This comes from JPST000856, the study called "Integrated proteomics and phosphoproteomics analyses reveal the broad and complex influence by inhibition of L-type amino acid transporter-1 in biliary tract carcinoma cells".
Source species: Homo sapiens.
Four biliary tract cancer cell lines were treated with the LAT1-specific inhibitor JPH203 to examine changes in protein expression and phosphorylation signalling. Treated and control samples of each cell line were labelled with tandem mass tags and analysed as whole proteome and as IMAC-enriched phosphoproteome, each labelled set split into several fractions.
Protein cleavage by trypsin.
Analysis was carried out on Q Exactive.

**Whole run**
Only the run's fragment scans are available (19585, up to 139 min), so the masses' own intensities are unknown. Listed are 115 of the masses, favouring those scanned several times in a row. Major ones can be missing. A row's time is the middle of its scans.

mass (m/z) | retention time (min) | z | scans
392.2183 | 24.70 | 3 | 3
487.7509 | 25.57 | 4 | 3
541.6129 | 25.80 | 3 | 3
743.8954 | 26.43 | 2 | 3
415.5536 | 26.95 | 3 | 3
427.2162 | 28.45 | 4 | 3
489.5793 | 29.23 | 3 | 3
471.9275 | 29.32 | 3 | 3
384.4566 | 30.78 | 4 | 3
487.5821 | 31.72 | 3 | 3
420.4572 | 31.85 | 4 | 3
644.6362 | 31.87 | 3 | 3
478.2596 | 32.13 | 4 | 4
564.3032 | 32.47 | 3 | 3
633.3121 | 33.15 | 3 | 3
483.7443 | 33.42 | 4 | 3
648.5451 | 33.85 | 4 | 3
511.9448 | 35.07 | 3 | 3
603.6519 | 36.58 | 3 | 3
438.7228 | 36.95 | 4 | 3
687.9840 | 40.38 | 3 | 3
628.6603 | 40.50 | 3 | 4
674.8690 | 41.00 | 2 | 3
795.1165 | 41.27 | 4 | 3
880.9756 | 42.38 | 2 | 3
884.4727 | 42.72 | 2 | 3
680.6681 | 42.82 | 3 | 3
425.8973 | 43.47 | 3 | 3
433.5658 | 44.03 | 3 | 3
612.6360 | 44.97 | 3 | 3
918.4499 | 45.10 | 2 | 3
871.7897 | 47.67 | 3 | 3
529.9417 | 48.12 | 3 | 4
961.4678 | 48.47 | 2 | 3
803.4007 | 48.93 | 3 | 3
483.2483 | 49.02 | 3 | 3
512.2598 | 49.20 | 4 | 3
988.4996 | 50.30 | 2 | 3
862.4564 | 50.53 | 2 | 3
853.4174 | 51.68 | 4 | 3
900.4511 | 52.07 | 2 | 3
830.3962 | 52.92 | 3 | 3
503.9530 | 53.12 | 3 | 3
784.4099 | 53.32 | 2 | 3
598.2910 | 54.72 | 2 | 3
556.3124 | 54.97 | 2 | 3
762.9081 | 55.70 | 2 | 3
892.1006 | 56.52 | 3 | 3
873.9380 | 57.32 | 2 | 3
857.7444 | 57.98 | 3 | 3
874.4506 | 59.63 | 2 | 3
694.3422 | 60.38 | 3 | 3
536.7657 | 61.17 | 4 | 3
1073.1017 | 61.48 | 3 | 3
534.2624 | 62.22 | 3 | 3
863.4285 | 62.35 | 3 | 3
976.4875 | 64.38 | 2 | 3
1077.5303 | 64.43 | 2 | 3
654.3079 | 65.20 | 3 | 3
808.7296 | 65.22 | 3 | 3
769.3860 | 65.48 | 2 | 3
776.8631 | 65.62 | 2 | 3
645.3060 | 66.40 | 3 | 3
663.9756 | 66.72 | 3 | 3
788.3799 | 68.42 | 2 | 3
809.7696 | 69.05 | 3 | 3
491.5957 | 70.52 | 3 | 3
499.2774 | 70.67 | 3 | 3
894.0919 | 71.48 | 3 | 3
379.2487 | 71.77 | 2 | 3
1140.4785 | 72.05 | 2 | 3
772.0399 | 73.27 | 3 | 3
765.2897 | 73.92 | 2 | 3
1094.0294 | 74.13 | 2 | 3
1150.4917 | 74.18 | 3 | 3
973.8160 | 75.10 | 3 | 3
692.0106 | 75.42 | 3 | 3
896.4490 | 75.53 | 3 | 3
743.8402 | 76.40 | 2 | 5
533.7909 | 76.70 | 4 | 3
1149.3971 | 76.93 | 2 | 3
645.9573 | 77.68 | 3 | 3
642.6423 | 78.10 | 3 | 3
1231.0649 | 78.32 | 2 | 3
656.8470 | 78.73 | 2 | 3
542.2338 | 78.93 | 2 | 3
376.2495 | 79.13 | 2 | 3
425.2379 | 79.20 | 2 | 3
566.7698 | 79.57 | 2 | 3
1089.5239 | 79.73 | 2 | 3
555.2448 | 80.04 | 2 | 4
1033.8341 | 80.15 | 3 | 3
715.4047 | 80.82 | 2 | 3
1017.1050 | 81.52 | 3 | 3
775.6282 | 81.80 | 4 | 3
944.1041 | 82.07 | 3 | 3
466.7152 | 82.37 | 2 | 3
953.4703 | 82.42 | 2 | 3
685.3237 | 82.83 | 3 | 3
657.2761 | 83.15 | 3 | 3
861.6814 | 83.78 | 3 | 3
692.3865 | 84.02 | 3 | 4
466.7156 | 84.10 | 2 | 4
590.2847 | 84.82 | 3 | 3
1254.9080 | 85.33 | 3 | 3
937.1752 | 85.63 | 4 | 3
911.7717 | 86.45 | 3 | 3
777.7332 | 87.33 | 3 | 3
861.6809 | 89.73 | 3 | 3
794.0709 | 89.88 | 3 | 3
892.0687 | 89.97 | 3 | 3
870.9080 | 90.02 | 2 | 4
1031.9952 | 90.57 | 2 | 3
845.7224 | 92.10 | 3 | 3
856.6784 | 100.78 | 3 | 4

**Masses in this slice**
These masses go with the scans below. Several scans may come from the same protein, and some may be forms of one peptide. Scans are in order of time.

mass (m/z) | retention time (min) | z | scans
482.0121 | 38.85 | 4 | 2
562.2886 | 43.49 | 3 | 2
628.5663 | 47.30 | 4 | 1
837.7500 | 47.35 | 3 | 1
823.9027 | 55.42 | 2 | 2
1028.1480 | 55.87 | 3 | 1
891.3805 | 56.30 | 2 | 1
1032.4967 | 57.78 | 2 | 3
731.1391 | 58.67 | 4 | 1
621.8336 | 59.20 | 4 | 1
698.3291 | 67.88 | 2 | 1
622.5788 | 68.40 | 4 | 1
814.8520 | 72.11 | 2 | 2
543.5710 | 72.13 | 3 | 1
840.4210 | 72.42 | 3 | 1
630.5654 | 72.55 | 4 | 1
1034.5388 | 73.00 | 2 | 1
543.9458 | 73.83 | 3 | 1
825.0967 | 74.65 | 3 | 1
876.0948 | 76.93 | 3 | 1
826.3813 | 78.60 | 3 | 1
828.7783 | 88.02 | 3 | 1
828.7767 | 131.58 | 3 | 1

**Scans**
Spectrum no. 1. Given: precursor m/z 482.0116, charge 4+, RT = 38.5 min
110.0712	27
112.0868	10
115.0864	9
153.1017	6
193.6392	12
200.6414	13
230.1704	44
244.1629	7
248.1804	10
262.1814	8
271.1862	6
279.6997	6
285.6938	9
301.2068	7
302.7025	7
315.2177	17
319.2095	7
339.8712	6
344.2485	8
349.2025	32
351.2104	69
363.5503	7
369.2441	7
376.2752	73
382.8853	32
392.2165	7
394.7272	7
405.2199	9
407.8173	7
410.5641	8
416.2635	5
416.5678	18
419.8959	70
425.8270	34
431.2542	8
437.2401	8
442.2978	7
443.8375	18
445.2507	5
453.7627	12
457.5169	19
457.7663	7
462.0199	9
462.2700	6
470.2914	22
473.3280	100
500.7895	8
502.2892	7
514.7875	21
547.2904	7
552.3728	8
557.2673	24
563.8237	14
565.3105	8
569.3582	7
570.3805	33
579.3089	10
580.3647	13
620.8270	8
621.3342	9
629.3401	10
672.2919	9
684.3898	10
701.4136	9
Likeliest peptide: [+229.1629]-FT[+79.9663]K[+229.1629]VDS[+79.9663]RPK[+229.1629], probability 0.98
Annotated peaks: 473.33 [y2], 376.28 [y1], 230.17 [tag ion], 457.52 [precursor-H3PO4(4+)], 315.22 [y3(2+)], 684.39 [y7(2+)], 112.09 [Imm-R-NH3], 565.31 [b5(2+)], 457.77 [precursor-H3PO4(4+) M+1]

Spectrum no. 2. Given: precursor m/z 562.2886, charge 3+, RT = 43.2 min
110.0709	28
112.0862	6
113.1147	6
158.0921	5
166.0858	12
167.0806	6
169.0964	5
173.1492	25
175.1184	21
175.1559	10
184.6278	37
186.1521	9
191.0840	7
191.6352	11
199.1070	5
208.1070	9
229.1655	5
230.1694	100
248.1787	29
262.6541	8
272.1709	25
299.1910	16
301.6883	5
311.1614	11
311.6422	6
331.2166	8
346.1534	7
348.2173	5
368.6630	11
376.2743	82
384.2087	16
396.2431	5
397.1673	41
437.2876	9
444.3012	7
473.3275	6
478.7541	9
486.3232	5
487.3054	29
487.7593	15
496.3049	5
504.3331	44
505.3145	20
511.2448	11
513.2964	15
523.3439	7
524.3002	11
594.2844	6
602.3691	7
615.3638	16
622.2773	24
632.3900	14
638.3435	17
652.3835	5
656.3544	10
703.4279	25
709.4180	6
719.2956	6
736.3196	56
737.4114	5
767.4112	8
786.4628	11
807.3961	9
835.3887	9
Likeliest peptide: [+229.1629]-S[+79.9663]PQNVM[+15.9949]AQQK[+229.1629], probability 0.99
Annotated peaks: 230.17 [tag ion], 376.27 [y1], 736.32 [b4], 504.33 [y2], 397.17 [b1], 487.31 [y2-NH3], 703.43 [y4], 622.28 [b3], 638.34 [b4-H3PO4], 615.36 [y3-NH3], 632.39 [y3], 786.46 [y5-CH4SO], 524.30 [b3-H3PO4], 835.39 [b5], 807.40 [a5], 594.28 [a3], 719.30 [b4-NH3], 737.41 [b5-H3PO4], 486.32 [y2-H2O], 396.24 [b2-H3PO4]

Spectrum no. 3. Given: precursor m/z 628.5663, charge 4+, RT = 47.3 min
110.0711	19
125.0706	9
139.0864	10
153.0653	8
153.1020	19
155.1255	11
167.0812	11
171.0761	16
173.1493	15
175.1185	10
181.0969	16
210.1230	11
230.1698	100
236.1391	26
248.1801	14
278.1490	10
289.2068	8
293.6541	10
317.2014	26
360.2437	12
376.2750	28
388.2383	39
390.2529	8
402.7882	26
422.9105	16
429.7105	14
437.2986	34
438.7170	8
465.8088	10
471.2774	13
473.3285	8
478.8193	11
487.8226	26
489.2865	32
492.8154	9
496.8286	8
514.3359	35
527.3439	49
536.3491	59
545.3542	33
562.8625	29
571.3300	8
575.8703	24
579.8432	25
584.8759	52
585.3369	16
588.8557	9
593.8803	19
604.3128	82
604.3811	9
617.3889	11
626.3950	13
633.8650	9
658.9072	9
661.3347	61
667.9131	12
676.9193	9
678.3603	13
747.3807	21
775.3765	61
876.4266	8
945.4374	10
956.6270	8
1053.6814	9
Likeliest peptide: [+229.1629]-SATDGNTSTT[+79.9663]PPTS[+79.9663]AK[+229.1629]K[+229.1629], probability 0.65 or [+229.1629]-SATDGNTS[+79.9663]TTPPTS[+79.9663]AK[+229.1629]K[+229.1629], probability 0.20 or [+229.1629]-SATDGNTST[+79.9663]TPPTS[+79.9663]AK[+229.1629]K[+229.1629], probability 0.10
Annotated peaks for the leading candidate: 230.17 [tag ion], 604.31 [b4], 775.38 [b6], 661.33 [b5], 536.35 [y6-H3PO4(2+)], 584.88 [y7-H3PO4(2+)], 388.24 [b2], 437.30 [y4-H3PO4(2+)], 489.29 [b3], 376.28 [y1], 317.20 [b1], 487.82 [y5-H3PO4(2+)], 402.79 [y3(2+)], 747.38 [a6], 585.34 [y6(2+)], 422.91 [y7(3+)], 471.28 [b3-H2O], 360.24 [a2], 945.44 [b8-H2O], 633.87 [y7(2+)], 289.21 [a1], 876.43 [b7]

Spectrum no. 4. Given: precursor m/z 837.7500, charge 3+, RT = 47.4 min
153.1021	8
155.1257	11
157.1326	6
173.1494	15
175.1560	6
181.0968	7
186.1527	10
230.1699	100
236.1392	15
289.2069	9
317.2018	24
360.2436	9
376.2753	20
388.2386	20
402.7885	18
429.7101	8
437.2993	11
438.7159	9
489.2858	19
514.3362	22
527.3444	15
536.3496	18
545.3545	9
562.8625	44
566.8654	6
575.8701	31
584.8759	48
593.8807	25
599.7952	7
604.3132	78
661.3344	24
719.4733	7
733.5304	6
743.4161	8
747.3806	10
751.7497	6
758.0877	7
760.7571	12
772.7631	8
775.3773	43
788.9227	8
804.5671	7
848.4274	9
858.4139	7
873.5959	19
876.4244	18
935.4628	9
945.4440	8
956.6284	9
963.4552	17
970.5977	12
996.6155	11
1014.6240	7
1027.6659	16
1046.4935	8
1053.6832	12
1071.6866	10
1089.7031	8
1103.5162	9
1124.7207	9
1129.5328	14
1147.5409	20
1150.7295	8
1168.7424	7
Likeliest peptide: [+229.1629]-SATDGNTSTT[+79.9663]PPTS[+79.9663]AK[+229.1629]K[+229.1629], probability 0.80 or [+229.1629]-SATDGNTST[+79.9663]TPPTS[+79.9663]AK[+229.1629]K[+229.1629], probability 0.10
Annotated peaks for the leading candidate: 230.17 [tag ion], 604.31 [b4], 584.88 [y7-H3PO4(2+)], 775.38 [b6], 317.20 [b1], 661.33 [b5], 376.28 [y1], 388.24 [b2], 1147.54 [b10-H3PO4], 873.60 [y4-H3PO4], 489.29 [b3], 402.79 [y3(2+)], 536.35 [y6-H3PO4(2+)], 876.42 [b7], 963.46 [b8], 437.30 [y4-H3PO4(2+)], 1071.69 [y6-H3PO4], 747.38 [a6], 360.24 [a2], 289.21 [a1], 848.43 [a7], 935.46 [a8], 1046.49 [b9-H2O], 945.44 [b8-H2O], 1168.74 [y7-H3PO4], 804.57 [y3], 858.41 [b7-H2O], 733.53 [y2]

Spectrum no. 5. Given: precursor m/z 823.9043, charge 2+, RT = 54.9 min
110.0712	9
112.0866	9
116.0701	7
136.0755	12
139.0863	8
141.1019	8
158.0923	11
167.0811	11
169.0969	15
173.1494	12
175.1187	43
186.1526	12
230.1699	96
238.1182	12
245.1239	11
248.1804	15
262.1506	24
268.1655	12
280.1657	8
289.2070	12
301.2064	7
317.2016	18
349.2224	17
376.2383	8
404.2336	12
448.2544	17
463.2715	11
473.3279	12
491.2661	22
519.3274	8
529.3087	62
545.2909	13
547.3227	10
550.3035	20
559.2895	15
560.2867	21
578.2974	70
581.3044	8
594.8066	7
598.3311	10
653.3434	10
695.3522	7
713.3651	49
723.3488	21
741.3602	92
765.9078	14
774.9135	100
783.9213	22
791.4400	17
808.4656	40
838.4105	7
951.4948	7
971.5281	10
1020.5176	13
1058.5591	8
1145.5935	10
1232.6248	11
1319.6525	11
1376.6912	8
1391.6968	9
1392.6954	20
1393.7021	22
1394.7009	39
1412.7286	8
Likeliest peptide: [+229.1629]-SSSSYPIS[+79.9663]PAVSR, probability 0.99
Annotated peaks: 774.91 [precursor-H3PO4(2+)], 230.17 [tag ion], 741.36 [b5], 578.30 [b4], 529.31 [y5], 713.37 [a5], 175.12 [y1], 808.47 [y8-H3PO4], 262.15 [y2], 491.27 [b3], 560.29 [b4-H2O], 723.35 [b5-H2O], 550.30 [a4], 317.20 [b1], 169.10 [internal-PA], 1020.52 [b8-H3PO4], 404.23 [b2], 136.08 [Imm-Y], 289.21 [a1], 268.17 [internal-PAV], 245.12 [y2-NH3], 1232.62 [y12-H3PO4], 158.09 [y1-NH3], 463.27 [a3], 1145.59 [y11-H3PO4], 971.53 [y9-H3PO4], 598.33 [y6-H3PO4], 112.09 [Imm-R-NH3], 1058.56 [y10-H3PO4], 141.10 [internal-PA-CO], 376.24 [a2], 838.41 [b6], 951.49 [b7]

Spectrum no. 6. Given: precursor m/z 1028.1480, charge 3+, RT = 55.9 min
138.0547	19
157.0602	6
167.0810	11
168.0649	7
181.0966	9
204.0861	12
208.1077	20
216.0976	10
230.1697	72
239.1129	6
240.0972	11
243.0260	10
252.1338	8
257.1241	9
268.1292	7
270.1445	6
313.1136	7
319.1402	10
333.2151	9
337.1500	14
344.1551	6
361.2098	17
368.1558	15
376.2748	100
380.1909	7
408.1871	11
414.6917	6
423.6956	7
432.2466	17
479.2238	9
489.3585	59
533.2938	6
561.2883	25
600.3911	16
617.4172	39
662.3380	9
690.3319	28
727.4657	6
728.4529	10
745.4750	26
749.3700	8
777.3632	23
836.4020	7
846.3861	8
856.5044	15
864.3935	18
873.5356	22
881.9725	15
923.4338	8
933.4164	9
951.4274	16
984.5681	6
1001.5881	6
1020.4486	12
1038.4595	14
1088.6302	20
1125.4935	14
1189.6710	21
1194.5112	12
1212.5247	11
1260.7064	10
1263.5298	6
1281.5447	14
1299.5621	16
Likeliest peptide: [+229.1629]-MAEESSSSSSSSS[+79.9663]PTAATSQQQQLK[+229.1629], probability 0.75 or [+229.1629]-MAEESSSSSSSSSPT[+79.9663]AATSQQQQLK[+229.1629], probability 0.10 or [+229.1629]-MAEESSSSSSSS[+79.9663]SPTAATSQQQQLK[+229.1629], probability 0.10
Annotated peaks for the leading candidate: 376.27 [y1], 230.17 [tag ion], 489.36 [y2], 617.42 [y3], 690.33 [b4], 745.48 [y4], 561.29 [b3], 777.36 [b5], 873.54 [y5], 1189.67 [y8], 1088.63 [y7], 864.39 [b6], 361.21 [b1], 432.25 [b2], 600.39 [y3-NH3], 951.43 [b7], 1299.56 [b11], 856.50 [y5-NH3], 1038.46 [b8], 1125.49 [b9], 1281.54 [b11-H2O], 1194.51 [b10-H2O], 1020.45 [b8-H2O], 1212.52 [b10], 216.10 [internal-SQ], 728.45 [y4-NH3], 1260.71 [y9], 333.22 [a1], 257.12 [internal-QQ], 933.42 [b7-H2O], 662.34 [a4], 846.39 [b6-H2O], 252.13 [internal-PTA-H2O], 923.43 [a7], 749.37 [a5], 836.40 [a6], 533.29 [a3], 270.14 [internal-PTA], 984.57 [y6-NH3], 1001.59 [y6], 344.16 [internal-SQQ], 727.47 [y4-H2O]

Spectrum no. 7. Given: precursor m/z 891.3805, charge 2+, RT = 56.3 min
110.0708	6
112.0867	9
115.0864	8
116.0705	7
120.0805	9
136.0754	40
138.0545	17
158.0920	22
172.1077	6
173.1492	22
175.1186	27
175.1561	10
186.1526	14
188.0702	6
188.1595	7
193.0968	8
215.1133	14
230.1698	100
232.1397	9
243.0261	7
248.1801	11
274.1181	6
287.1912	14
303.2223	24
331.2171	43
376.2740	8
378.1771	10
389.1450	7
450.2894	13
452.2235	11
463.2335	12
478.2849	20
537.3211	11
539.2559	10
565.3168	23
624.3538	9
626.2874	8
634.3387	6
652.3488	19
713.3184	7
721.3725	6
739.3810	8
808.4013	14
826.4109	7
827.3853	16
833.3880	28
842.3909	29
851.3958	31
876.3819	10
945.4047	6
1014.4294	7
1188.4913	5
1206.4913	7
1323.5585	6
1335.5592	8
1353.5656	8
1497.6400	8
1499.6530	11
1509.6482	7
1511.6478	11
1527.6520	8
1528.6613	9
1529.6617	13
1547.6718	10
Likeliest peptide: [+229.1629]-TFSSSS[+79.9663]YSSSGYGR, probability 0.90
Annotated peaks: 230.17 [tag ion], 331.22 [b1], 136.08 [Imm-Y], 842.39 [precursor-H3PO4(2+)], 175.12 [y1], 303.22 [a1], 565.32 [b3], 158.09 [y1-NH3], 478.28 [b2], 652.35 [b4], 215.11 [y2-NH3], 808.40 [b6-H3PO4], 450.29 [a2], 537.32 [a3], 452.22 [y4], 378.18 [y3-NH3], 876.38 [y8], 539.26 [y5], 112.09 [Imm-R-NH3], 232.14 [y2], 120.08 [Imm-F], 624.35 [a4], 626.29 [y6], 739.38 [b5], 1353.57 [y13-H3PO4], 713.32 [y7], 1206.49 [y12-H3PO4], 721.37 [b5-H2O], 634.34 [b4-H2O], 945.40 [y9-H3PO4]

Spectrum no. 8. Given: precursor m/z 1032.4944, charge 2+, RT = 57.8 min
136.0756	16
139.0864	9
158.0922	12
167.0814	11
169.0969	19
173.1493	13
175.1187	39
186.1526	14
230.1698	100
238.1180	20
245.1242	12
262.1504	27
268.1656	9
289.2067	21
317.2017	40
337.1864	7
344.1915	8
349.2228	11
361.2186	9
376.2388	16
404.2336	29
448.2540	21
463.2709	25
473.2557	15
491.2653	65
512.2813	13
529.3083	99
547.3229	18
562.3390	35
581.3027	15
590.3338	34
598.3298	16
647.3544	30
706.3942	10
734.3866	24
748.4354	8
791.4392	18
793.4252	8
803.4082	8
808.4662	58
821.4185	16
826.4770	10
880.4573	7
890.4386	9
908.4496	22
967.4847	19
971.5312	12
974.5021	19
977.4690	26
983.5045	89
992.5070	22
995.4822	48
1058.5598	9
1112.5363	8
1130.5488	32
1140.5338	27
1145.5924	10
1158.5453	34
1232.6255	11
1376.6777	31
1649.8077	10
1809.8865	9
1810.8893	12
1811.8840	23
Compared with scan 5, the neutral mass is about 417.18 Da heavier. Recurring here: scan 5's b1, b2, b3, y1, y2 and y5. Moved by the same mass: that scan's b4 to 995.48 (b9 here), b5 to 1158.55 (b10 here).
Likeliest peptide: [+229.1629]-SSSVGSSSSYPIS[+79.9663]PAVSR, probability 0.99
Annotated peaks: 230.17 [tag ion], 529.31 [y5], 983.50 [precursor-H3PO4(2+)], 491.27 [b3], 808.47 [y8-H3PO4], 995.48 [b9], 317.20 [b1], 175.12 [y1], 562.34 [a4], 1158.55 [b10], 590.33 [b4], 1130.55 [a10], 1376.68 [y14-H3PO4], 647.35 [b5], 404.23 [b2], 1140.53 [b10-H2O], 262.15 [y2], 977.47 [b9-H2O], 463.27 [a3], 734.39 [b6], 908.45 [b8], 289.21 [a1], 169.10 [internal-PA], 967.48 [a9], 598.33 [y6-H3PO4], 821.42 [b7], 376.24 [a2], 136.08 [Imm-Y], 473.26 [b3-H2O], 512.28 [y5-NH3], 971.53 [y9-H3PO4], 245.12 [y2-NH3], 158.09 [y1-NH3], 1232.63 [y12-H3PO4], 706.39 [a6], 1145.59 [y11-H3PO4], 1649.81 [y17-H3PO4], 361.22 [y3], 890.44 [b8-H2O], 1058.56 [y10-H3PO4], 268.17 [internal-PAV], 793.43 [a7], 803.41 [b7-H2O], 344.19 [y3-NH3], 880.46 [a8]

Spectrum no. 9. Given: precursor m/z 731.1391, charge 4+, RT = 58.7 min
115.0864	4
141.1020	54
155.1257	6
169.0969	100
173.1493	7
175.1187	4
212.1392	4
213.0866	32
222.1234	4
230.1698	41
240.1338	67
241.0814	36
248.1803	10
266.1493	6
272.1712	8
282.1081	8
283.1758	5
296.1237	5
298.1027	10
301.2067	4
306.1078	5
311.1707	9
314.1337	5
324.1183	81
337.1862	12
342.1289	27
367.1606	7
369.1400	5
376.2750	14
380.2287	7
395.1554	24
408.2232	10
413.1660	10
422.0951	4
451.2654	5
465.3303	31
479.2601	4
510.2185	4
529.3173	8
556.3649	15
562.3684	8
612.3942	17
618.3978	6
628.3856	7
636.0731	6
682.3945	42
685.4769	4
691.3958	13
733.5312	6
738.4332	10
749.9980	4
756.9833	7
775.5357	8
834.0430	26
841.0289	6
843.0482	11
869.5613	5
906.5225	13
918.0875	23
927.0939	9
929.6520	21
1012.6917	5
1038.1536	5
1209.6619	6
Likeliest peptide: [+42.0106]-S[+79.9663]ETAPAAPAAPAPAEK[+229.1629]T[+79.9663]PVK[+229.1629]K[+229.1629], probability 0.85 or [+42.0106]-SET[+79.9663]APAAPAAPAPAEK[+229.1629]T[+79.9663]PVK[+229.1629]K[+229.1629], probability 0.15
Annotated peaks for the leading candidate: 240.13 [internal-APA], 230.17 [tag ion], 241.08 [b2-H3PO4], 465.33 [y4(2+)], 342.13 [b3-H3PO4], 834.04 [y9-H3PO4(2+)], 918.09 [y11-H3PO4(2+)], 929.65 [y4], 376.28 [y1], 337.19 [internal-PAAP], 408.22 [internal-PAAPA], 413.17 [b4-H3PO4], 311.17 [internal-APAA], 266.15 [internal-PAP], 733.53 [y2], 869.56 [y10-H3PO4(2+)], 1012.69 [y5-H3PO4], 750.00 [y7-H3PO4(2+)], 479.26 [internal-PAAPAA], 685.48 [y6-H3PO4(2+)], 422.10 [b3-H2O], 510.22 [b5-H3PO4]

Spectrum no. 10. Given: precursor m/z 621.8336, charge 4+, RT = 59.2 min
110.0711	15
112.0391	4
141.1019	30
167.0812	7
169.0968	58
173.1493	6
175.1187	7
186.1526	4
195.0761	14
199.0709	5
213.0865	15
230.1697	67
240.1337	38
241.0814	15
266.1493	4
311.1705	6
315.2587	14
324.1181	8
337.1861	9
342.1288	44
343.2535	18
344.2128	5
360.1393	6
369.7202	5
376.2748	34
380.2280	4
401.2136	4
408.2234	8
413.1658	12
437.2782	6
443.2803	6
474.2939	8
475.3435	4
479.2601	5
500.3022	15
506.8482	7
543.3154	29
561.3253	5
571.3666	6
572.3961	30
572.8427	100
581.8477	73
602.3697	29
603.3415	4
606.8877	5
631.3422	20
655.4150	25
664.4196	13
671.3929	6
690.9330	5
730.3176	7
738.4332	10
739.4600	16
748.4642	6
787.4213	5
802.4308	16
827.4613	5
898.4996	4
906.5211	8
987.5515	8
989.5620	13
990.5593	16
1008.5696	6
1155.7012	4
Likeliest peptide: [+42.0106]-SETAPAAPAAPAPAEK[+229.1629]T[+79.9663]PVK[+229.1629], probability 0.99
Annotated peaks: 230.17 [tag ion], 342.13 [b3-H2O], 240.13 [internal-APA], 376.27 [y1], 572.40 [y3], 655.42 [y8-H3PO4(2+)], 739.46 [y10-H3PO4(2+)], 241.08 [b2-H2O], 413.17 [b4-H2O], 337.19 [internal-PAAP], 408.22 [internal-PAAPA], 506.85 [y5-H3PO4(2+)], 311.17 [internal-APAA], 360.14 [b3], 571.37 [y6-H3PO4(2+)], 606.89 [y7-H3PO4(2+)], 690.93 [y9-H3PO4(2+)], 479.26 [internal-PAAPAA], 475.34 [y2], 266.15 [internal-PAP]

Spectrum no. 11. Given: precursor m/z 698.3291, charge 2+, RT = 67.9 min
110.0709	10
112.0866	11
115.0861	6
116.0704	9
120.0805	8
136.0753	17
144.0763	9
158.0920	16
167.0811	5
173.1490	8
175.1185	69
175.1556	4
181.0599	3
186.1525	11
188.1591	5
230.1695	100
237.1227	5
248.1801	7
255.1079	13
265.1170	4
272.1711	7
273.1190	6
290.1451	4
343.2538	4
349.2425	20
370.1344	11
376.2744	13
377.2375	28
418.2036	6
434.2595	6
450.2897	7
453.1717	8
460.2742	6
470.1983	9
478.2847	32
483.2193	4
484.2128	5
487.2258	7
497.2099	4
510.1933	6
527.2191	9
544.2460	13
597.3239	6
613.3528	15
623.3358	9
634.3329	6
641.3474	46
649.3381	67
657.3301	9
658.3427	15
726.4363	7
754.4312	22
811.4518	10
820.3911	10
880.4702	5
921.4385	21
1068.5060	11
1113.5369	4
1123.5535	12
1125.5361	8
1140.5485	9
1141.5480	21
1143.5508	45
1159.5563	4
Likeliest peptide: [+229.1629]-FTYLGS[+79.9663]QDR, probability 0.99
Annotated peaks: 230.17 [tag ion], 175.12 [y1], 649.34 [precursor-H3PO4(2+)], 641.35 [b3], 478.28 [b2], 377.24 [b1], 754.43 [b4], 921.44 [y8-H3PO4], 349.24 [a1], 136.08 [Imm-Y], 158.09 [y1-NH3], 613.35 [a3], 544.25 [y5-H3PO4], 1123.55 [b8-H3PO4], 112.09 [Imm-R-NH3], 820.39 [y7-H3PO4], 811.45 [b5], 623.34 [b3-H2O], 657.33 [y6-H3PO4], 120.08 [Imm-F], 726.44 [a4], 450.29 [a2], 487.23 [y4-H3PO4], 460.27 [b2-H2O], 273.12 [y2-NH3], 418.20 [y3], 880.47 [b6-H3PO4], 237.12 [internal-TY-CO], 265.12 [internal-TY], 290.15 [y2]

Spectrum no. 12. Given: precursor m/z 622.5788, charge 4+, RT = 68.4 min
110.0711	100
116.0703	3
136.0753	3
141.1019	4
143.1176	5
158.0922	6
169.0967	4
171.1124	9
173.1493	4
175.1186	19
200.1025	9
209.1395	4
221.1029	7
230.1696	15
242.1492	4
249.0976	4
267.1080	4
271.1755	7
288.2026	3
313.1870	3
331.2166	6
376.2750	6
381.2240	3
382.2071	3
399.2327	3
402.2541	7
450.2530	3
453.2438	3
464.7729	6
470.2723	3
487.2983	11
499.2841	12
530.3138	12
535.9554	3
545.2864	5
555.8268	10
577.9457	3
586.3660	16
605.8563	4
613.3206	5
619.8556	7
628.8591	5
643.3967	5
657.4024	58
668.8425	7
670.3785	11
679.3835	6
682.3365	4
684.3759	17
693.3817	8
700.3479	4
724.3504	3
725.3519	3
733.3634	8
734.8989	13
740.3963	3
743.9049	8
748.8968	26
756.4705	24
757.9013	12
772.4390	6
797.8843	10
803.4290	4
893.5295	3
Likeliest peptide: [+229.1629]-TAQLERS[+79.9663]LQEEHVAVAQLR, probability 0.99
Annotated peaks: 110.07 [Imm-H], 657.40 [y6], 748.90 [b11-H3PO4(2+)], 756.47 [y7], 175.12 [y1], 684.38 [b10-H3PO4(2+)], 586.37 [y5], 230.17 [tag ion], 499.28 [b7-H3PO4(2+)], 530.31 [b3], 487.30 [y4], 797.88 [b11(2+)], 555.83 [b8-H3PO4(2+)], 200.10 [internal-AQ], 171.11 [internal-VA], 733.36 [b10(2+)], 619.86 [b9-H3PO4(2+)], 402.25 [b2], 271.18 [y2-NH3], 668.84 [b9(2+)], 158.09 [y1-NH3], 331.22 [b1], 772.44 [b5], 464.77 [b6(2+)], 143.12 [internal-VA-CO], 643.40 [b4], 249.10 [internal-EH-H2O], 242.15 [internal-QL], 267.11 [internal-EH], 470.27 [y4-NH3], 893.53 [y8], 313.19 [internal-AQL], 288.20 [y2], 577.95 [b12(3+)], 399.23 [y3-NH3]

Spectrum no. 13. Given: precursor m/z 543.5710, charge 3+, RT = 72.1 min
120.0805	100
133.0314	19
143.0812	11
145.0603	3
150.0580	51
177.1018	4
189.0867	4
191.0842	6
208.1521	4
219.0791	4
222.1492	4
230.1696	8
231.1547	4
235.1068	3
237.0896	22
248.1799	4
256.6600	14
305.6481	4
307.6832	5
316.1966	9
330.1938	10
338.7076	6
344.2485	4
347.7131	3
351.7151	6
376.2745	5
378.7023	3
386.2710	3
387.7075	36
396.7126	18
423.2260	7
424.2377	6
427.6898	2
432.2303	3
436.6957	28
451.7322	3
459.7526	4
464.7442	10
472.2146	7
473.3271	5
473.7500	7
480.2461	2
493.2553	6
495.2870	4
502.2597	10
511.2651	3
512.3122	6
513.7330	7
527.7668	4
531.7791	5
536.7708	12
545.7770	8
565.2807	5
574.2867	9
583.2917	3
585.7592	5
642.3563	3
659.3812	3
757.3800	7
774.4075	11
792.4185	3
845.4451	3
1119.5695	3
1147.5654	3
Likeliest peptide: [+229.1629]-RGS[+79.9663]FDATGSGFSM, probability 0.99
Annotated peaks: 120.08 [Imm-F], 150.06 [y1], 387.71 [b5-H3PO4(2+)], 436.70 [b5(2+)], 237.09 [y2], 256.66 [b3-H3PO4(2+)], 774.41 [b5-H3PO4], 502.26 [b8-H3PO4(2+)], 330.19 [b4-H3PO4(2+)], 574.29 [b10-H3PO4(2+)], 545.78 [b9-H3PO4(2+)], 230.17 [tag ion], 472.21 [b6(2+)], 473.75 [b7-H3PO4(2+)], 513.73 [b7-H2O(2+)], 423.23 [b6-H3PO4(2+)], 512.31 [b3-H3PO4], 585.76 [b9-H2O(2+)], 305.65 [b3(2+)], 219.08 [y2-H2O], 222.15 [b2(2+)], 145.06 [internal-GS], 1147.57 [b10-H3PO4], 386.27 [b1], 659.38 [b4-H3PO4], 235.11 [internal-FS], 845.45 [b6-H3PO4], 427.69 [b5-H2O(2+)]

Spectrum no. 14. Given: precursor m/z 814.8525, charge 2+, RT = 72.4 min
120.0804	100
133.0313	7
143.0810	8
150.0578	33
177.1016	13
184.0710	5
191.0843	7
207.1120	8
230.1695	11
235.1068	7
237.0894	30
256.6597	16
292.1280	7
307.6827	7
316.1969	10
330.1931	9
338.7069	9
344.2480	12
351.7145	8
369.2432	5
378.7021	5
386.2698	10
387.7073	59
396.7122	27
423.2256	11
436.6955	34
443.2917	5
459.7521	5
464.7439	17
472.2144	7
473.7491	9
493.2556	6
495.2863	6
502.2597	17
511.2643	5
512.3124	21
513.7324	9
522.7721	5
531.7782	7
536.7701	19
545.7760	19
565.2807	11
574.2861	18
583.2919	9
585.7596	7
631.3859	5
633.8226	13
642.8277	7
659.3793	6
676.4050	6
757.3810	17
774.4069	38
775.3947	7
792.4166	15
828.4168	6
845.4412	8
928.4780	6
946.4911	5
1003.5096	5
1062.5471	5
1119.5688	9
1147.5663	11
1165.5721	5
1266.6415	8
The same neutral mass as scan 13, in a different charge state and at about the same time. The peaks in common include that scan's b1, b6(2+), y1 and y2.
Likeliest peptide: [+229.1629]-RGS[+79.9663]FDATGSGFSM, probability 0.99
Annotated peaks: 120.08 [Imm-F], 774.41 [b5-H3PO4], 150.06 [y1], 237.09 [y2], 512.31 [b3-H3PO4], 545.78 [b9-H3PO4(2+)], 574.29 [b10-H3PO4(2+)], 502.26 [b8-H3PO4(2+)], 1147.57 [b10-H3PO4], 423.23 [b6-H3PO4(2+)], 230.17 [tag ion], 386.27 [b1], 513.73 [b7-H2O(2+)], 473.75 [b7-H3PO4(2+)], 207.11 [internal-FS-CO], 845.44 [b6-H3PO4], 235.11 [internal-FS], 585.76 [b9-H2O(2+)], 472.21 [b6(2+)], 292.13 [internal-SGF], 659.38 [b4-H3PO4], 946.49 [b7-H3PO4], 443.29 [b2], 1003.51 [b8-H3PO4]

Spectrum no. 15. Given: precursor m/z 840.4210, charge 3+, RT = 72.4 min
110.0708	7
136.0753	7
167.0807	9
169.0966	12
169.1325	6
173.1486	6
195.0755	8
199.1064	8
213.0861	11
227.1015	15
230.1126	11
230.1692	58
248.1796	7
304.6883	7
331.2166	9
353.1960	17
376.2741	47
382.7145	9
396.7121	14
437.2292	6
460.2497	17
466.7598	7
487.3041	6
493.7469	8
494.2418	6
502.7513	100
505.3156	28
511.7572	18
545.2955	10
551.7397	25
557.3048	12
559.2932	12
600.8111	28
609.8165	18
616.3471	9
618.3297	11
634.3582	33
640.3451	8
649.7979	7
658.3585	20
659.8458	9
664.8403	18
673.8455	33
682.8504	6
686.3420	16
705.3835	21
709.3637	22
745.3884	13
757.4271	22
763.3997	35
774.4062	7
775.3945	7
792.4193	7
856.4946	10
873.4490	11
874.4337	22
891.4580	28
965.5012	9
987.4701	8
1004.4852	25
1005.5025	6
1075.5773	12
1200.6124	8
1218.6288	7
Likeliest peptide: [+229.1629]-RSYS[+79.9663]SPDITQAIQEEEK[+229.1629], probability 0.75 or [+229.1629]-RS[+79.9663]YSSPDITQAIQEEEK[+229.1629], probability 0.10 or [+229.1629]-RSYSS[+79.9663]PDITQAIQEEEK[+229.1629], probability 0.10
Annotated peaks for the leading candidate: 502.75 [b7-H3PO4(2+)], 230.17 [tag ion], 376.27 [y1], 763.40 [y4], 673.85 [b10-H3PO4(2+)], 634.36 [y3], 891.46 [y5], 505.32 [y2], 551.74 [b7(2+)], 709.36 [b11-H3PO4(2+)], 874.43 [y5-NH3], 705.38 [b4-H3PO4], 609.82 [b9-H3PO4(2+)], 353.20 [b4-H3PO4(2+)], 396.71 [b5-H3PO4(2+)], 745.39 [y4-H2O], 559.29 [b8-H3PO4(2+)], 1075.58 [y7], 213.09 [internal-PD], 230.11 [internal-TQ], 873.45 [y5-H2O], 616.35 [y3-H2O], 136.08 [Imm-Y], 792.42 [b5-H3PO4], 1218.63 [b9-H3PO4], 649.80 [b9-H2O(2+)], 487.30 [y2-H2O], 437.23 [y5-H2O(2+)]

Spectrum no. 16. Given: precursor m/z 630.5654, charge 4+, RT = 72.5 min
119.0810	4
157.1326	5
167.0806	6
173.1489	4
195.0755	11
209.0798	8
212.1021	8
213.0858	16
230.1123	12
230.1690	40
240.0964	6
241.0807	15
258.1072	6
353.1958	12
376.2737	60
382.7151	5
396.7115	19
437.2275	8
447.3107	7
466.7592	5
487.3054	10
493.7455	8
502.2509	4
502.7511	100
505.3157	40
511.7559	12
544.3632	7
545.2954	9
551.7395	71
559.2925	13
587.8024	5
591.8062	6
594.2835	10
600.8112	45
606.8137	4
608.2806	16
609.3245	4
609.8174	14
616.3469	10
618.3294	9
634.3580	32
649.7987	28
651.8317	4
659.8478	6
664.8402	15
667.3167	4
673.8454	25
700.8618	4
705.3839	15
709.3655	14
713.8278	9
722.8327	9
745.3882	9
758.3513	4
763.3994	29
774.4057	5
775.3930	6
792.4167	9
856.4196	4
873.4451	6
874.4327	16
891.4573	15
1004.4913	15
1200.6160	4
Likeliest peptide: [+229.1629]-RSYS[+79.9663]SPDITQAIQEEEK[+229.1629], probability 0.75 or [+229.1629]-RSYSS[+79.9663]PDITQAIQEEEK[+229.1629], probability 0.15 or [+229.1629]-RS[+79.9663]YSSPDITQAIQEEEK[+229.1629], probability 0.10
Annotated peaks for the leading candidate: 502.75 [b7-H3PO4(2+)], 551.74 [b7(2+)], 376.27 [y1], 505.32 [y2], 230.17 [tag ion], 634.36 [y3], 763.40 [y4], 649.80 [b9-H2O(2+)], 673.85 [b10-H3PO4(2+)], 396.71 [b5-H3PO4(2+)], 608.28 [b8(2+)], 213.09 [internal-PD], 874.43 [y5-NH3], 705.38 [b4-H3PO4], 1004.49 [b7-H3PO4], 891.46 [y5], 709.37 [b11-H3PO4(2+)], 609.82 [b9-H3PO4(2+)], 559.29 [b8-H3PO4(2+)], 353.20 [b4-H3PO4(2+)], 230.11 [internal-TQ], 487.31 [y2-H2O], 616.35 [y3-H2O], 792.42 [b5-H3PO4], 745.39 [y4-H2O], 713.83 [b10-H2O(2+)], 722.83 [b10(2+)], 212.10 [internal-TQ-H2O], 437.23 [y5-H2O(2+)], 240.10 [internal-QE-H2O], 873.45 [y5-H2O], 258.11 [internal-QE], 758.35 [b11(2+)]

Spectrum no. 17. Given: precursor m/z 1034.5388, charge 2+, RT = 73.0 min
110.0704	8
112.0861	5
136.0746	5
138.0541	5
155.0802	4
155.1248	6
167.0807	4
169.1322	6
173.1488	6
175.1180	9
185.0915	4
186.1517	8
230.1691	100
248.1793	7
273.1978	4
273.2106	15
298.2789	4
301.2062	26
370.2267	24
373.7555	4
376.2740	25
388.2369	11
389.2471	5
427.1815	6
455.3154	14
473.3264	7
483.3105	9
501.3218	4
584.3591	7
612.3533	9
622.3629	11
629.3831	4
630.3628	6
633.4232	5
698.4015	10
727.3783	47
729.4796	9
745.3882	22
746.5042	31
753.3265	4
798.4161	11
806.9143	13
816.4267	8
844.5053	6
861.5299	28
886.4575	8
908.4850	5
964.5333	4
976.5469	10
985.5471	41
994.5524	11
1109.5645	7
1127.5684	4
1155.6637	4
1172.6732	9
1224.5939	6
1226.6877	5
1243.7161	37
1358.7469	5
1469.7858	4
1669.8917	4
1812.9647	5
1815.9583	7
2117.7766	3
Likeliest peptide: [+229.1629]-AS[+79.9663]LEDAPVDDLTRK[+229.1629], probability 0.99
Annotated peaks: 230.17 [tag ion], 727.38 [b5-H3PO4], 985.55 [precursor-H3PO4(2+)], 1243.72 [y9], 746.50 [y4], 861.53 [y5], 301.21 [b1], 376.27 [y1], 370.23 [b2-H3PO4], 273.21 [a1], 798.42 [b6-H3PO4], 622.36 [y9(2+)], 976.55 [y6], 729.48 [y4-NH3], 483.31 [b3-H3PO4], 612.35 [b4-H3PO4], 1172.67 [y8], 1109.56 [b9-H3PO4], 844.51 [y5-NH3], 427.18 [internal-PVDD], 1224.59 [b10-H3PO4], 112.09 [Imm-R-NH3], 1358.75 [y10], 633.42 [y3], 1226.69 [y9-NH3], 1469.79 [y11-H2O], 1669.89 [y13-H3PO4], 1155.66 [y8-NH3]

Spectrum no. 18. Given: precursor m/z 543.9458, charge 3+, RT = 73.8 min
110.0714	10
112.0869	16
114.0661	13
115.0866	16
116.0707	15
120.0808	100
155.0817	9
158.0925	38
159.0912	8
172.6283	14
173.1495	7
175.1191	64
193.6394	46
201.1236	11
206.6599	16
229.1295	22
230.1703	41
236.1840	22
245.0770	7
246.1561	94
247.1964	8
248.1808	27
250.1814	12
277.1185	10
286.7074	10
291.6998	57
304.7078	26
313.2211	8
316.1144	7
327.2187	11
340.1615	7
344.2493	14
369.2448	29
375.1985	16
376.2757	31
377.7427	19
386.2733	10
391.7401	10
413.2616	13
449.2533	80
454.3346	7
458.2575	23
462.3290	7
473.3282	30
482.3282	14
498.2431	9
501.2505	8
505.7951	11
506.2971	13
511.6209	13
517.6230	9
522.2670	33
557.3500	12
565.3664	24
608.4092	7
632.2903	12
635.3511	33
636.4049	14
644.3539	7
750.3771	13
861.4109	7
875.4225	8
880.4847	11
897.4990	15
Likeliest peptide: [+229.1629]-RLT[+79.9663]AEDLFEAR, probability 0.99
Annotated peaks: 120.08 [Imm-F], 246.16 [y2], 449.25 [b6-H3PO4(2+)], 175.12 [y1], 291.70 [b3-H3PO4(2+)], 193.64 [b1(2+)], 230.17 [tag ion], 158.09 [y1-NH3], 522.27 [y4], 635.35 [y5], 229.13 [y2-NH3], 112.09 [Imm-R-NH3], 375.20 [y3], 897.50 [b6-H3PO4], 482.33 [b2-NH3], 506.30 [b7-H3PO4(2+) M+1], 750.38 [y6], 250.18 [b2(2+)], 327.22 [b4-H3PO4(2+)], 505.80 [b7-H3PO4(2+)], 386.27 [b1], 277.12 [internal-FE], 391.74 [b5-H3PO4(2+)], 498.24 [b6(2+)], 245.08 [internal-ED], 316.11 [internal-AED], 861.41 [y7-H2O]

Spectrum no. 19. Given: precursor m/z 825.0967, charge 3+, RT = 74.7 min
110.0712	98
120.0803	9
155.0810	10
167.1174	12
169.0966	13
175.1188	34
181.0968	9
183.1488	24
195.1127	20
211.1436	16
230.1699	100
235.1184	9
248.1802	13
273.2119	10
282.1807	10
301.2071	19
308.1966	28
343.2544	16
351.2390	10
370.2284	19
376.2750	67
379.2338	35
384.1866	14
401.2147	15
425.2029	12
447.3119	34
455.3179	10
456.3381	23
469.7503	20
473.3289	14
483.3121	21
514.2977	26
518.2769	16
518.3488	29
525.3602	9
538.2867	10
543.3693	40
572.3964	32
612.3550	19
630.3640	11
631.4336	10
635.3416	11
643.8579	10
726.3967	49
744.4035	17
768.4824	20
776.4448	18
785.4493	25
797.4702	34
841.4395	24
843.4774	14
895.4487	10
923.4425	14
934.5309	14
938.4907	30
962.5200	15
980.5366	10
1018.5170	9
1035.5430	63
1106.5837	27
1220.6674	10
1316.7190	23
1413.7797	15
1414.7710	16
Likeliest peptide: [+229.1629]-AS[+79.9663]LENVHPPIAPPPTEIPER, probability 0.99
Annotated peaks: 230.17 [tag ion], 110.07 [Imm-H], 1035.54 [y9], 726.40 [b5-H3PO4], 379.23 [internal-PPIA], 175.12 [y1], 938.49 [y8], 308.20 [internal-PPI], 1106.58 [y10], 514.30 [y4], 183.15 [internal-PI-CO], 841.44 [y7], 1316.72 [y12], 483.31 [b3-H3PO4], 195.11 [internal-PP], 469.75 [y8(2+)], 301.21 [b1], 370.23 [b2-H3PO4], 612.36 [b4-H3PO4], 211.14 [internal-PI], 1414.77 [y13 M+1], 518.28 [y9(2+)], 962.52 [b7-H3PO4], 1413.78 [y13], 401.21 [y3], 923.44 [b6], 384.19 [y3-NH3], 169.10 [internal-AP], 167.12 [internal-PP-CO], 425.20 [internal-PPTE], 635.34 [internal-PPPTEI], 273.21 [a1], 895.45 [a6], 538.29 [internal-PPTEI], 282.18 [internal-PIA], 1018.52 [y9-NH3], 235.12 [internal-HP]

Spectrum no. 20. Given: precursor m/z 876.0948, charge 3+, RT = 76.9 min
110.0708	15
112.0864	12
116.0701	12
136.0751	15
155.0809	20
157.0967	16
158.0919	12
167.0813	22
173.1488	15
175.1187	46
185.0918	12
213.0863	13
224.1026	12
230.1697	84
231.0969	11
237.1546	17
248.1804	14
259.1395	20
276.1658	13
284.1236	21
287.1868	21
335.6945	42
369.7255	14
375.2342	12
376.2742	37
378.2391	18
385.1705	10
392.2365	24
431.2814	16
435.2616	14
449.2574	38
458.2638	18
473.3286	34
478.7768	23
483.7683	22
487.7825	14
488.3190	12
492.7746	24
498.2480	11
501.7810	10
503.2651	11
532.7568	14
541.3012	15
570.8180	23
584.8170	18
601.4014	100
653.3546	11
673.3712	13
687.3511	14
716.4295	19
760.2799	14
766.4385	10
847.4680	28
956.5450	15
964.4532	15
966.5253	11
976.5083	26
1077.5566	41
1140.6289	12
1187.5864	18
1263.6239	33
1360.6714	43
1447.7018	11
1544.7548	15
Likeliest peptide: [+229.1629]-SRQS[+79.9663]LNSPSPGETEMDLLVTR, probability 0.90 or [+229.1629]-S[+79.9663]RQSLNSPSPGETEMDLLVTR, probability 0.10
Annotated peaks for the leading candidate: 601.40 [y5], 230.17 [tag ion], 175.12 [y1], 1360.67 [y12], 335.69 [b4-H3PO4(2+)], 1077.56 [y9], 449.26 [b6-H3PO4(2+)], 1263.62 [y11], 847.47 [y7], 976.51 [y8], 392.24 [b5-H3PO4(2+)], 492.77 [b7-H3PO4(2+)], 167.08 [internal-SP-H2O], 284.12 [internal-PGE], 259.14 [y2-NH3], 155.08 [internal-PG], 716.43 [y6], 584.82 [b9-H3PO4(2+)], 237.15 [b2(2+)], 157.10 [internal-SP-CO], 964.45 [b16-H3PO4(2+)], 541.30 [b8-H3PO4(2+)], 1544.75 [y14], 532.76 [b7-H2O(2+)], 276.17 [y2], 213.09 [internal-ET-H2O], 112.09 [Imm-R-NH3], 185.09 [internal-SP], 488.32 [y4], 375.23 [y3], 158.09 [y1-NH3], 231.10 [internal-ET], 1447.70 [y13], 498.25 [b6(2+)], 385.17 [internal-PGET]

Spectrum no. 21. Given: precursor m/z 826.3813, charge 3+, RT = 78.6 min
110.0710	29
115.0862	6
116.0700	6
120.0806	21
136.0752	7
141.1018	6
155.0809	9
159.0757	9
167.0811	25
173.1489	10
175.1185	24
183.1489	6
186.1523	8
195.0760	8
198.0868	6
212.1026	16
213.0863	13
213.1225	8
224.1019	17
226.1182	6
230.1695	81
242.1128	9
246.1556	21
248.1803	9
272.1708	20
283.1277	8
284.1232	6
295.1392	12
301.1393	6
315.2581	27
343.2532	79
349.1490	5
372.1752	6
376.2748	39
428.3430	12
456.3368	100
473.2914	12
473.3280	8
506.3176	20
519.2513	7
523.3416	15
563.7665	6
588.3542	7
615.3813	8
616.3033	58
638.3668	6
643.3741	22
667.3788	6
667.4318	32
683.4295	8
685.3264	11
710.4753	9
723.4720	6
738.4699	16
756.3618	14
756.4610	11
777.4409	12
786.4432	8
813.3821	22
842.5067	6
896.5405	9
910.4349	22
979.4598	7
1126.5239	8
Likeliest peptide: [+229.1629]-LIPNATGTGTFS[+79.9663]PGAS[+79.9663]PGSEAR, probability 0.60 or [+229.1629]-LIPNATGT[+79.9663]GTFSPGAS[+79.9663]PGSEAR, probability 0.20 or [+229.1629]-LIPNATGTGT[+79.9663]FSPGAS[+79.9663]PGSEAR, probability 0.15
Annotated peaks for the leading candidate: 456.34 [b2], 230.17 [tag ion], 343.25 [b1], 616.30 [y6], 667.43 [b4], 315.26 [a1], 175.12 [y1], 813.38 [y9-H3PO4], 910.43 [y10-H3PO4], 246.16 [y2], 120.08 [Imm-F], 224.10 [internal-PGS-H2O], 738.47 [b5], 212.10 [internal-PN], 756.36 [y8-H3PO4], 428.34 [a2], 685.33 [y7-H3PO4], 155.08 [internal-PG], 896.54 [b7], 159.08 [internal-TG], 710.48 [a5], 242.11 [internal-PGS], 519.25 [y5], 226.12 [internal-PGA]

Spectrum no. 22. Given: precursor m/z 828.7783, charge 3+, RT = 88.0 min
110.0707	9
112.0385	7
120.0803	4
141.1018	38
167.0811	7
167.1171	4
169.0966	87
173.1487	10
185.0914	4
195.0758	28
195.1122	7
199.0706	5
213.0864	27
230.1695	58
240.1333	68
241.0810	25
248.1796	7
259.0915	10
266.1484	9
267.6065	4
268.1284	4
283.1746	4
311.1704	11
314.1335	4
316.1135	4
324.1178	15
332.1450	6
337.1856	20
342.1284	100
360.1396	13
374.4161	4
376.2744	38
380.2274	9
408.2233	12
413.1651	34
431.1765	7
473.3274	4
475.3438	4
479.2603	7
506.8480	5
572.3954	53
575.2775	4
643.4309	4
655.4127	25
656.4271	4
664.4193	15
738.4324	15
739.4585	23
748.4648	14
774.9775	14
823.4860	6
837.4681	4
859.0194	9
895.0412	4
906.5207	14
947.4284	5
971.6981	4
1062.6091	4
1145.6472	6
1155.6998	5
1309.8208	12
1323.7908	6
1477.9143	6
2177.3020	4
Same neutral mass as scan 10, in a different charge state, but 29 min later. Recurring here: that scan's b3, y1, y2 and y3.
Likeliest peptide: [+42.0106]-SETAPAAPAAPAPAEK[+229.1629]T[+79.9663]PVK[+229.1629], probability 0.99
Annotated peaks: 342.13 [b3-H2O], 240.13 [internal-APA], 230.17 [tag ion], 572.40 [y3], 376.27 [y1], 413.17 [b4-H2O], 241.08 [b2-H2O], 655.41 [y8-H3PO4(2+)], 739.46 [y10-H3PO4(2+)], 337.19 [internal-PAAP], 774.98 [y11-H3PO4(2+)], 360.14 [b3], 408.22 [internal-PAAPA], 1309.82 [y8-H3PO4], 311.17 [internal-APAA], 259.09 [b2], 266.15 [internal-PAP], 859.02 [y13-H3PO4(2+)], 479.26 [internal-PAAPAA], 431.18 [b4], 332.15 [a3], 1477.91 [y10-H3PO4], 823.49 [internal-PAPAEK[+229.1629]], 506.85 [y5-H3PO4(2+)], 475.34 [y2]

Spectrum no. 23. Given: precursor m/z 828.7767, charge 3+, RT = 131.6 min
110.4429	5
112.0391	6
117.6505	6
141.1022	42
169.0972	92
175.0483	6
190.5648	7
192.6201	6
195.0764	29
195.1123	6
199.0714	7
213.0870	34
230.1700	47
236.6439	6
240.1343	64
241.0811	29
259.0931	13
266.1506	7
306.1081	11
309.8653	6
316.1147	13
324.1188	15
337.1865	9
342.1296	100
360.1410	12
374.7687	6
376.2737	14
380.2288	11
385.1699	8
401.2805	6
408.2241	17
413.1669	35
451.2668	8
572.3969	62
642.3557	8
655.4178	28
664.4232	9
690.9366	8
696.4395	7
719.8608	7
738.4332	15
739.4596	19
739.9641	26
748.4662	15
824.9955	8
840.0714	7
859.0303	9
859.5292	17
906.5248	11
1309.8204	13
Same neutral mass as scan 10, at another charge, but 72 min later. The peaks in common include that scan's b3, y1 and y3.
Likeliest peptide: [+42.0106]-SETAPAAPAAPAPAEK[+229.1629]T[+79.9663]PVK[+229.1629], probability 0.90
Annotated peaks: 342.13 [b3-H2O], 240.13 [internal-APA], 572.40 [y3], 230.17 [tag ion], 413.17 [b4-H2O], 241.08 [b2-H2O], 655.42 [y8-H3PO4(2+)], 739.96 [y10-H3PO4(2+) M+1], 739.46 [y10-H3PO4(2+)], 408.22 [internal-PAAPA], 859.53 [y13-H3PO4(2+) M+1], 376.27 [y1], 259.09 [b2], 1309.82 [y8-H3PO4], 360.14 [b3], 337.19 [internal-PAAP], 859.03 [y13-H3PO4(2+)], 690.94 [y9-H3PO4(2+)], 266.15 [internal-PAP]

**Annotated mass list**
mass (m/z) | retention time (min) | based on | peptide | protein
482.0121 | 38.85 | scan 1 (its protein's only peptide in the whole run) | [+229.1629]-FT[+79.9663]K[+229.1629]VDS[+79.9663]RPK[+229.1629] | FLCN (rests on one peptide)
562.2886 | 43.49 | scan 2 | [+229.1629]-S[+79.9663]PQNVM[+15.9949]AQQK[+229.1629] | KIAA1549L
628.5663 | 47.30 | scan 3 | [+229.1629]-SATDGNTSTT[+79.9663]PPTS[+79.9663]AK[+229.1629]K[+229.1629] (site uncertain) | CUL4B
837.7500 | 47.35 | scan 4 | [+229.1629]-SATDGNTSTT[+79.9663]PPTS[+79.9663]AK[+229.1629]K[+229.1629] (site uncertain) | CUL4B
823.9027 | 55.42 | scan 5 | [+229.1629]-SSSSYPIS[+79.9663]PAVSR | PLEC
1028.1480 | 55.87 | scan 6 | [+229.1629]-MAEESSSSSSSSS[+79.9663]PTAATSQQQQLK[+229.1629] (site uncertain) | CUL4B
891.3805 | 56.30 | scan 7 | [+229.1629]-TFSSSS[+79.9663]YSSSGYGR | PLEC
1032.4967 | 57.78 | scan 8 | [+229.1629]-SSSVGSSSSYPIS[+79.9663]PAVSR | PLEC
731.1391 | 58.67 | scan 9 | [+42.0106]-S[+79.9663]ETAPAAPAAPAPAEK[+229.1629]T[+79.9663]PVK[+229.1629]K[+229.1629] (site uncertain) | H1-4
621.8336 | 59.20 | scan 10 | [+42.0106]-SETAPAAPAAPAPAEK[+229.1629]T[+79.9663]PVK[+229.1629] | H1-4
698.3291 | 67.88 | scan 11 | [+229.1629]-FTYLGS[+79.9663]QDR | ZC3HAV1
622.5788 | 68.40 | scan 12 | [+229.1629]-TAQLERS[+79.9663]LQEEHVAVAQLR | PLEC
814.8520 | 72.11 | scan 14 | [+229.1629]-RGS[+79.9663]FDATGSGFSM | PLEC
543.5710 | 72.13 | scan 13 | [+229.1629]-RGS[+79.9663]FDATGSGFSM | PLEC
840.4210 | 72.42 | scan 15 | [+229.1629]-RSYS[+79.9663]SPDITQAIQEEEK[+229.1629] (site uncertain) | USP8
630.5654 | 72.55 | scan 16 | [+229.1629]-RSYS[+79.9663]SPDITQAIQEEEK[+229.1629] (site uncertain) | USP8
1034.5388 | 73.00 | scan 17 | [+229.1629]-AS[+79.9663]LEDAPVDDLTRK[+229.1629] | ZC3HAV1
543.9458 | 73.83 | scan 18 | [+229.1629]-RLT[+79.9663]AEDLFEAR | PLEC
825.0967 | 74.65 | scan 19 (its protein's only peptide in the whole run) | [+229.1629]-AS[+79.9663]LENVHPPIAPPPTEIPER | CBLL1 (rests on one peptide)
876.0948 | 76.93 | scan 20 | [+229.1629]-SRQS[+79.9663]LNSPSPGETEMDLLVTR (site uncertain) | KIAA1549L
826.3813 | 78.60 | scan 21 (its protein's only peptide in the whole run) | [+229.1629]-LIPNATGTGTFS[+79.9663]PGAS[+79.9663]PGSEAR (site uncertain) | PKN1 (rests on one peptide)
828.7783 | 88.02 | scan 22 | [+42.0106]-SETAPAAPAAPAPAEK[+229.1629]T[+79.9663]PVK[+229.1629] | H1-4
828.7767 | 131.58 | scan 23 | [+42.0106]-SETAPAAPAAPAPAEK[+229.1629]T[+79.9663]PVK[+229.1629] | H1-4

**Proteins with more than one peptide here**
- Scans 2 and 20: 2 peptides of UPF0606 protein KIAA1549L (KIAA1549L, Q6ZVL6). These scans cover residues 1310-1319 and 1473-1493 of its 1849 residues.
- Scans 3, 4 and 6: 2 peptides of Cullin-4B (CUL4B, Q13620). These scans cover residues 40-56 and 134-158 of its 913 residues.
- Scans 5, 7, 8, 12, 13, 14 and 18: 6 peptides of Plectin (PLEC, Q15149). These scans cover residues 1726-1744, 3783-3793, 4384-4401 and 4640-4666 of its 4684 residues.
- Scans 9, 10, 22 and 23: 2 peptides of Histone H1.4 (H1-4, P10412). These scans cover residues 2-22 of its 219 residues.
- Scans 11 and 17: 2 peptides of Zinc finger CCCH-type antiviral protein 1 (ZC3HAV1, Q7Z2W4). These scans cover residues 283-305 of its 902 residues.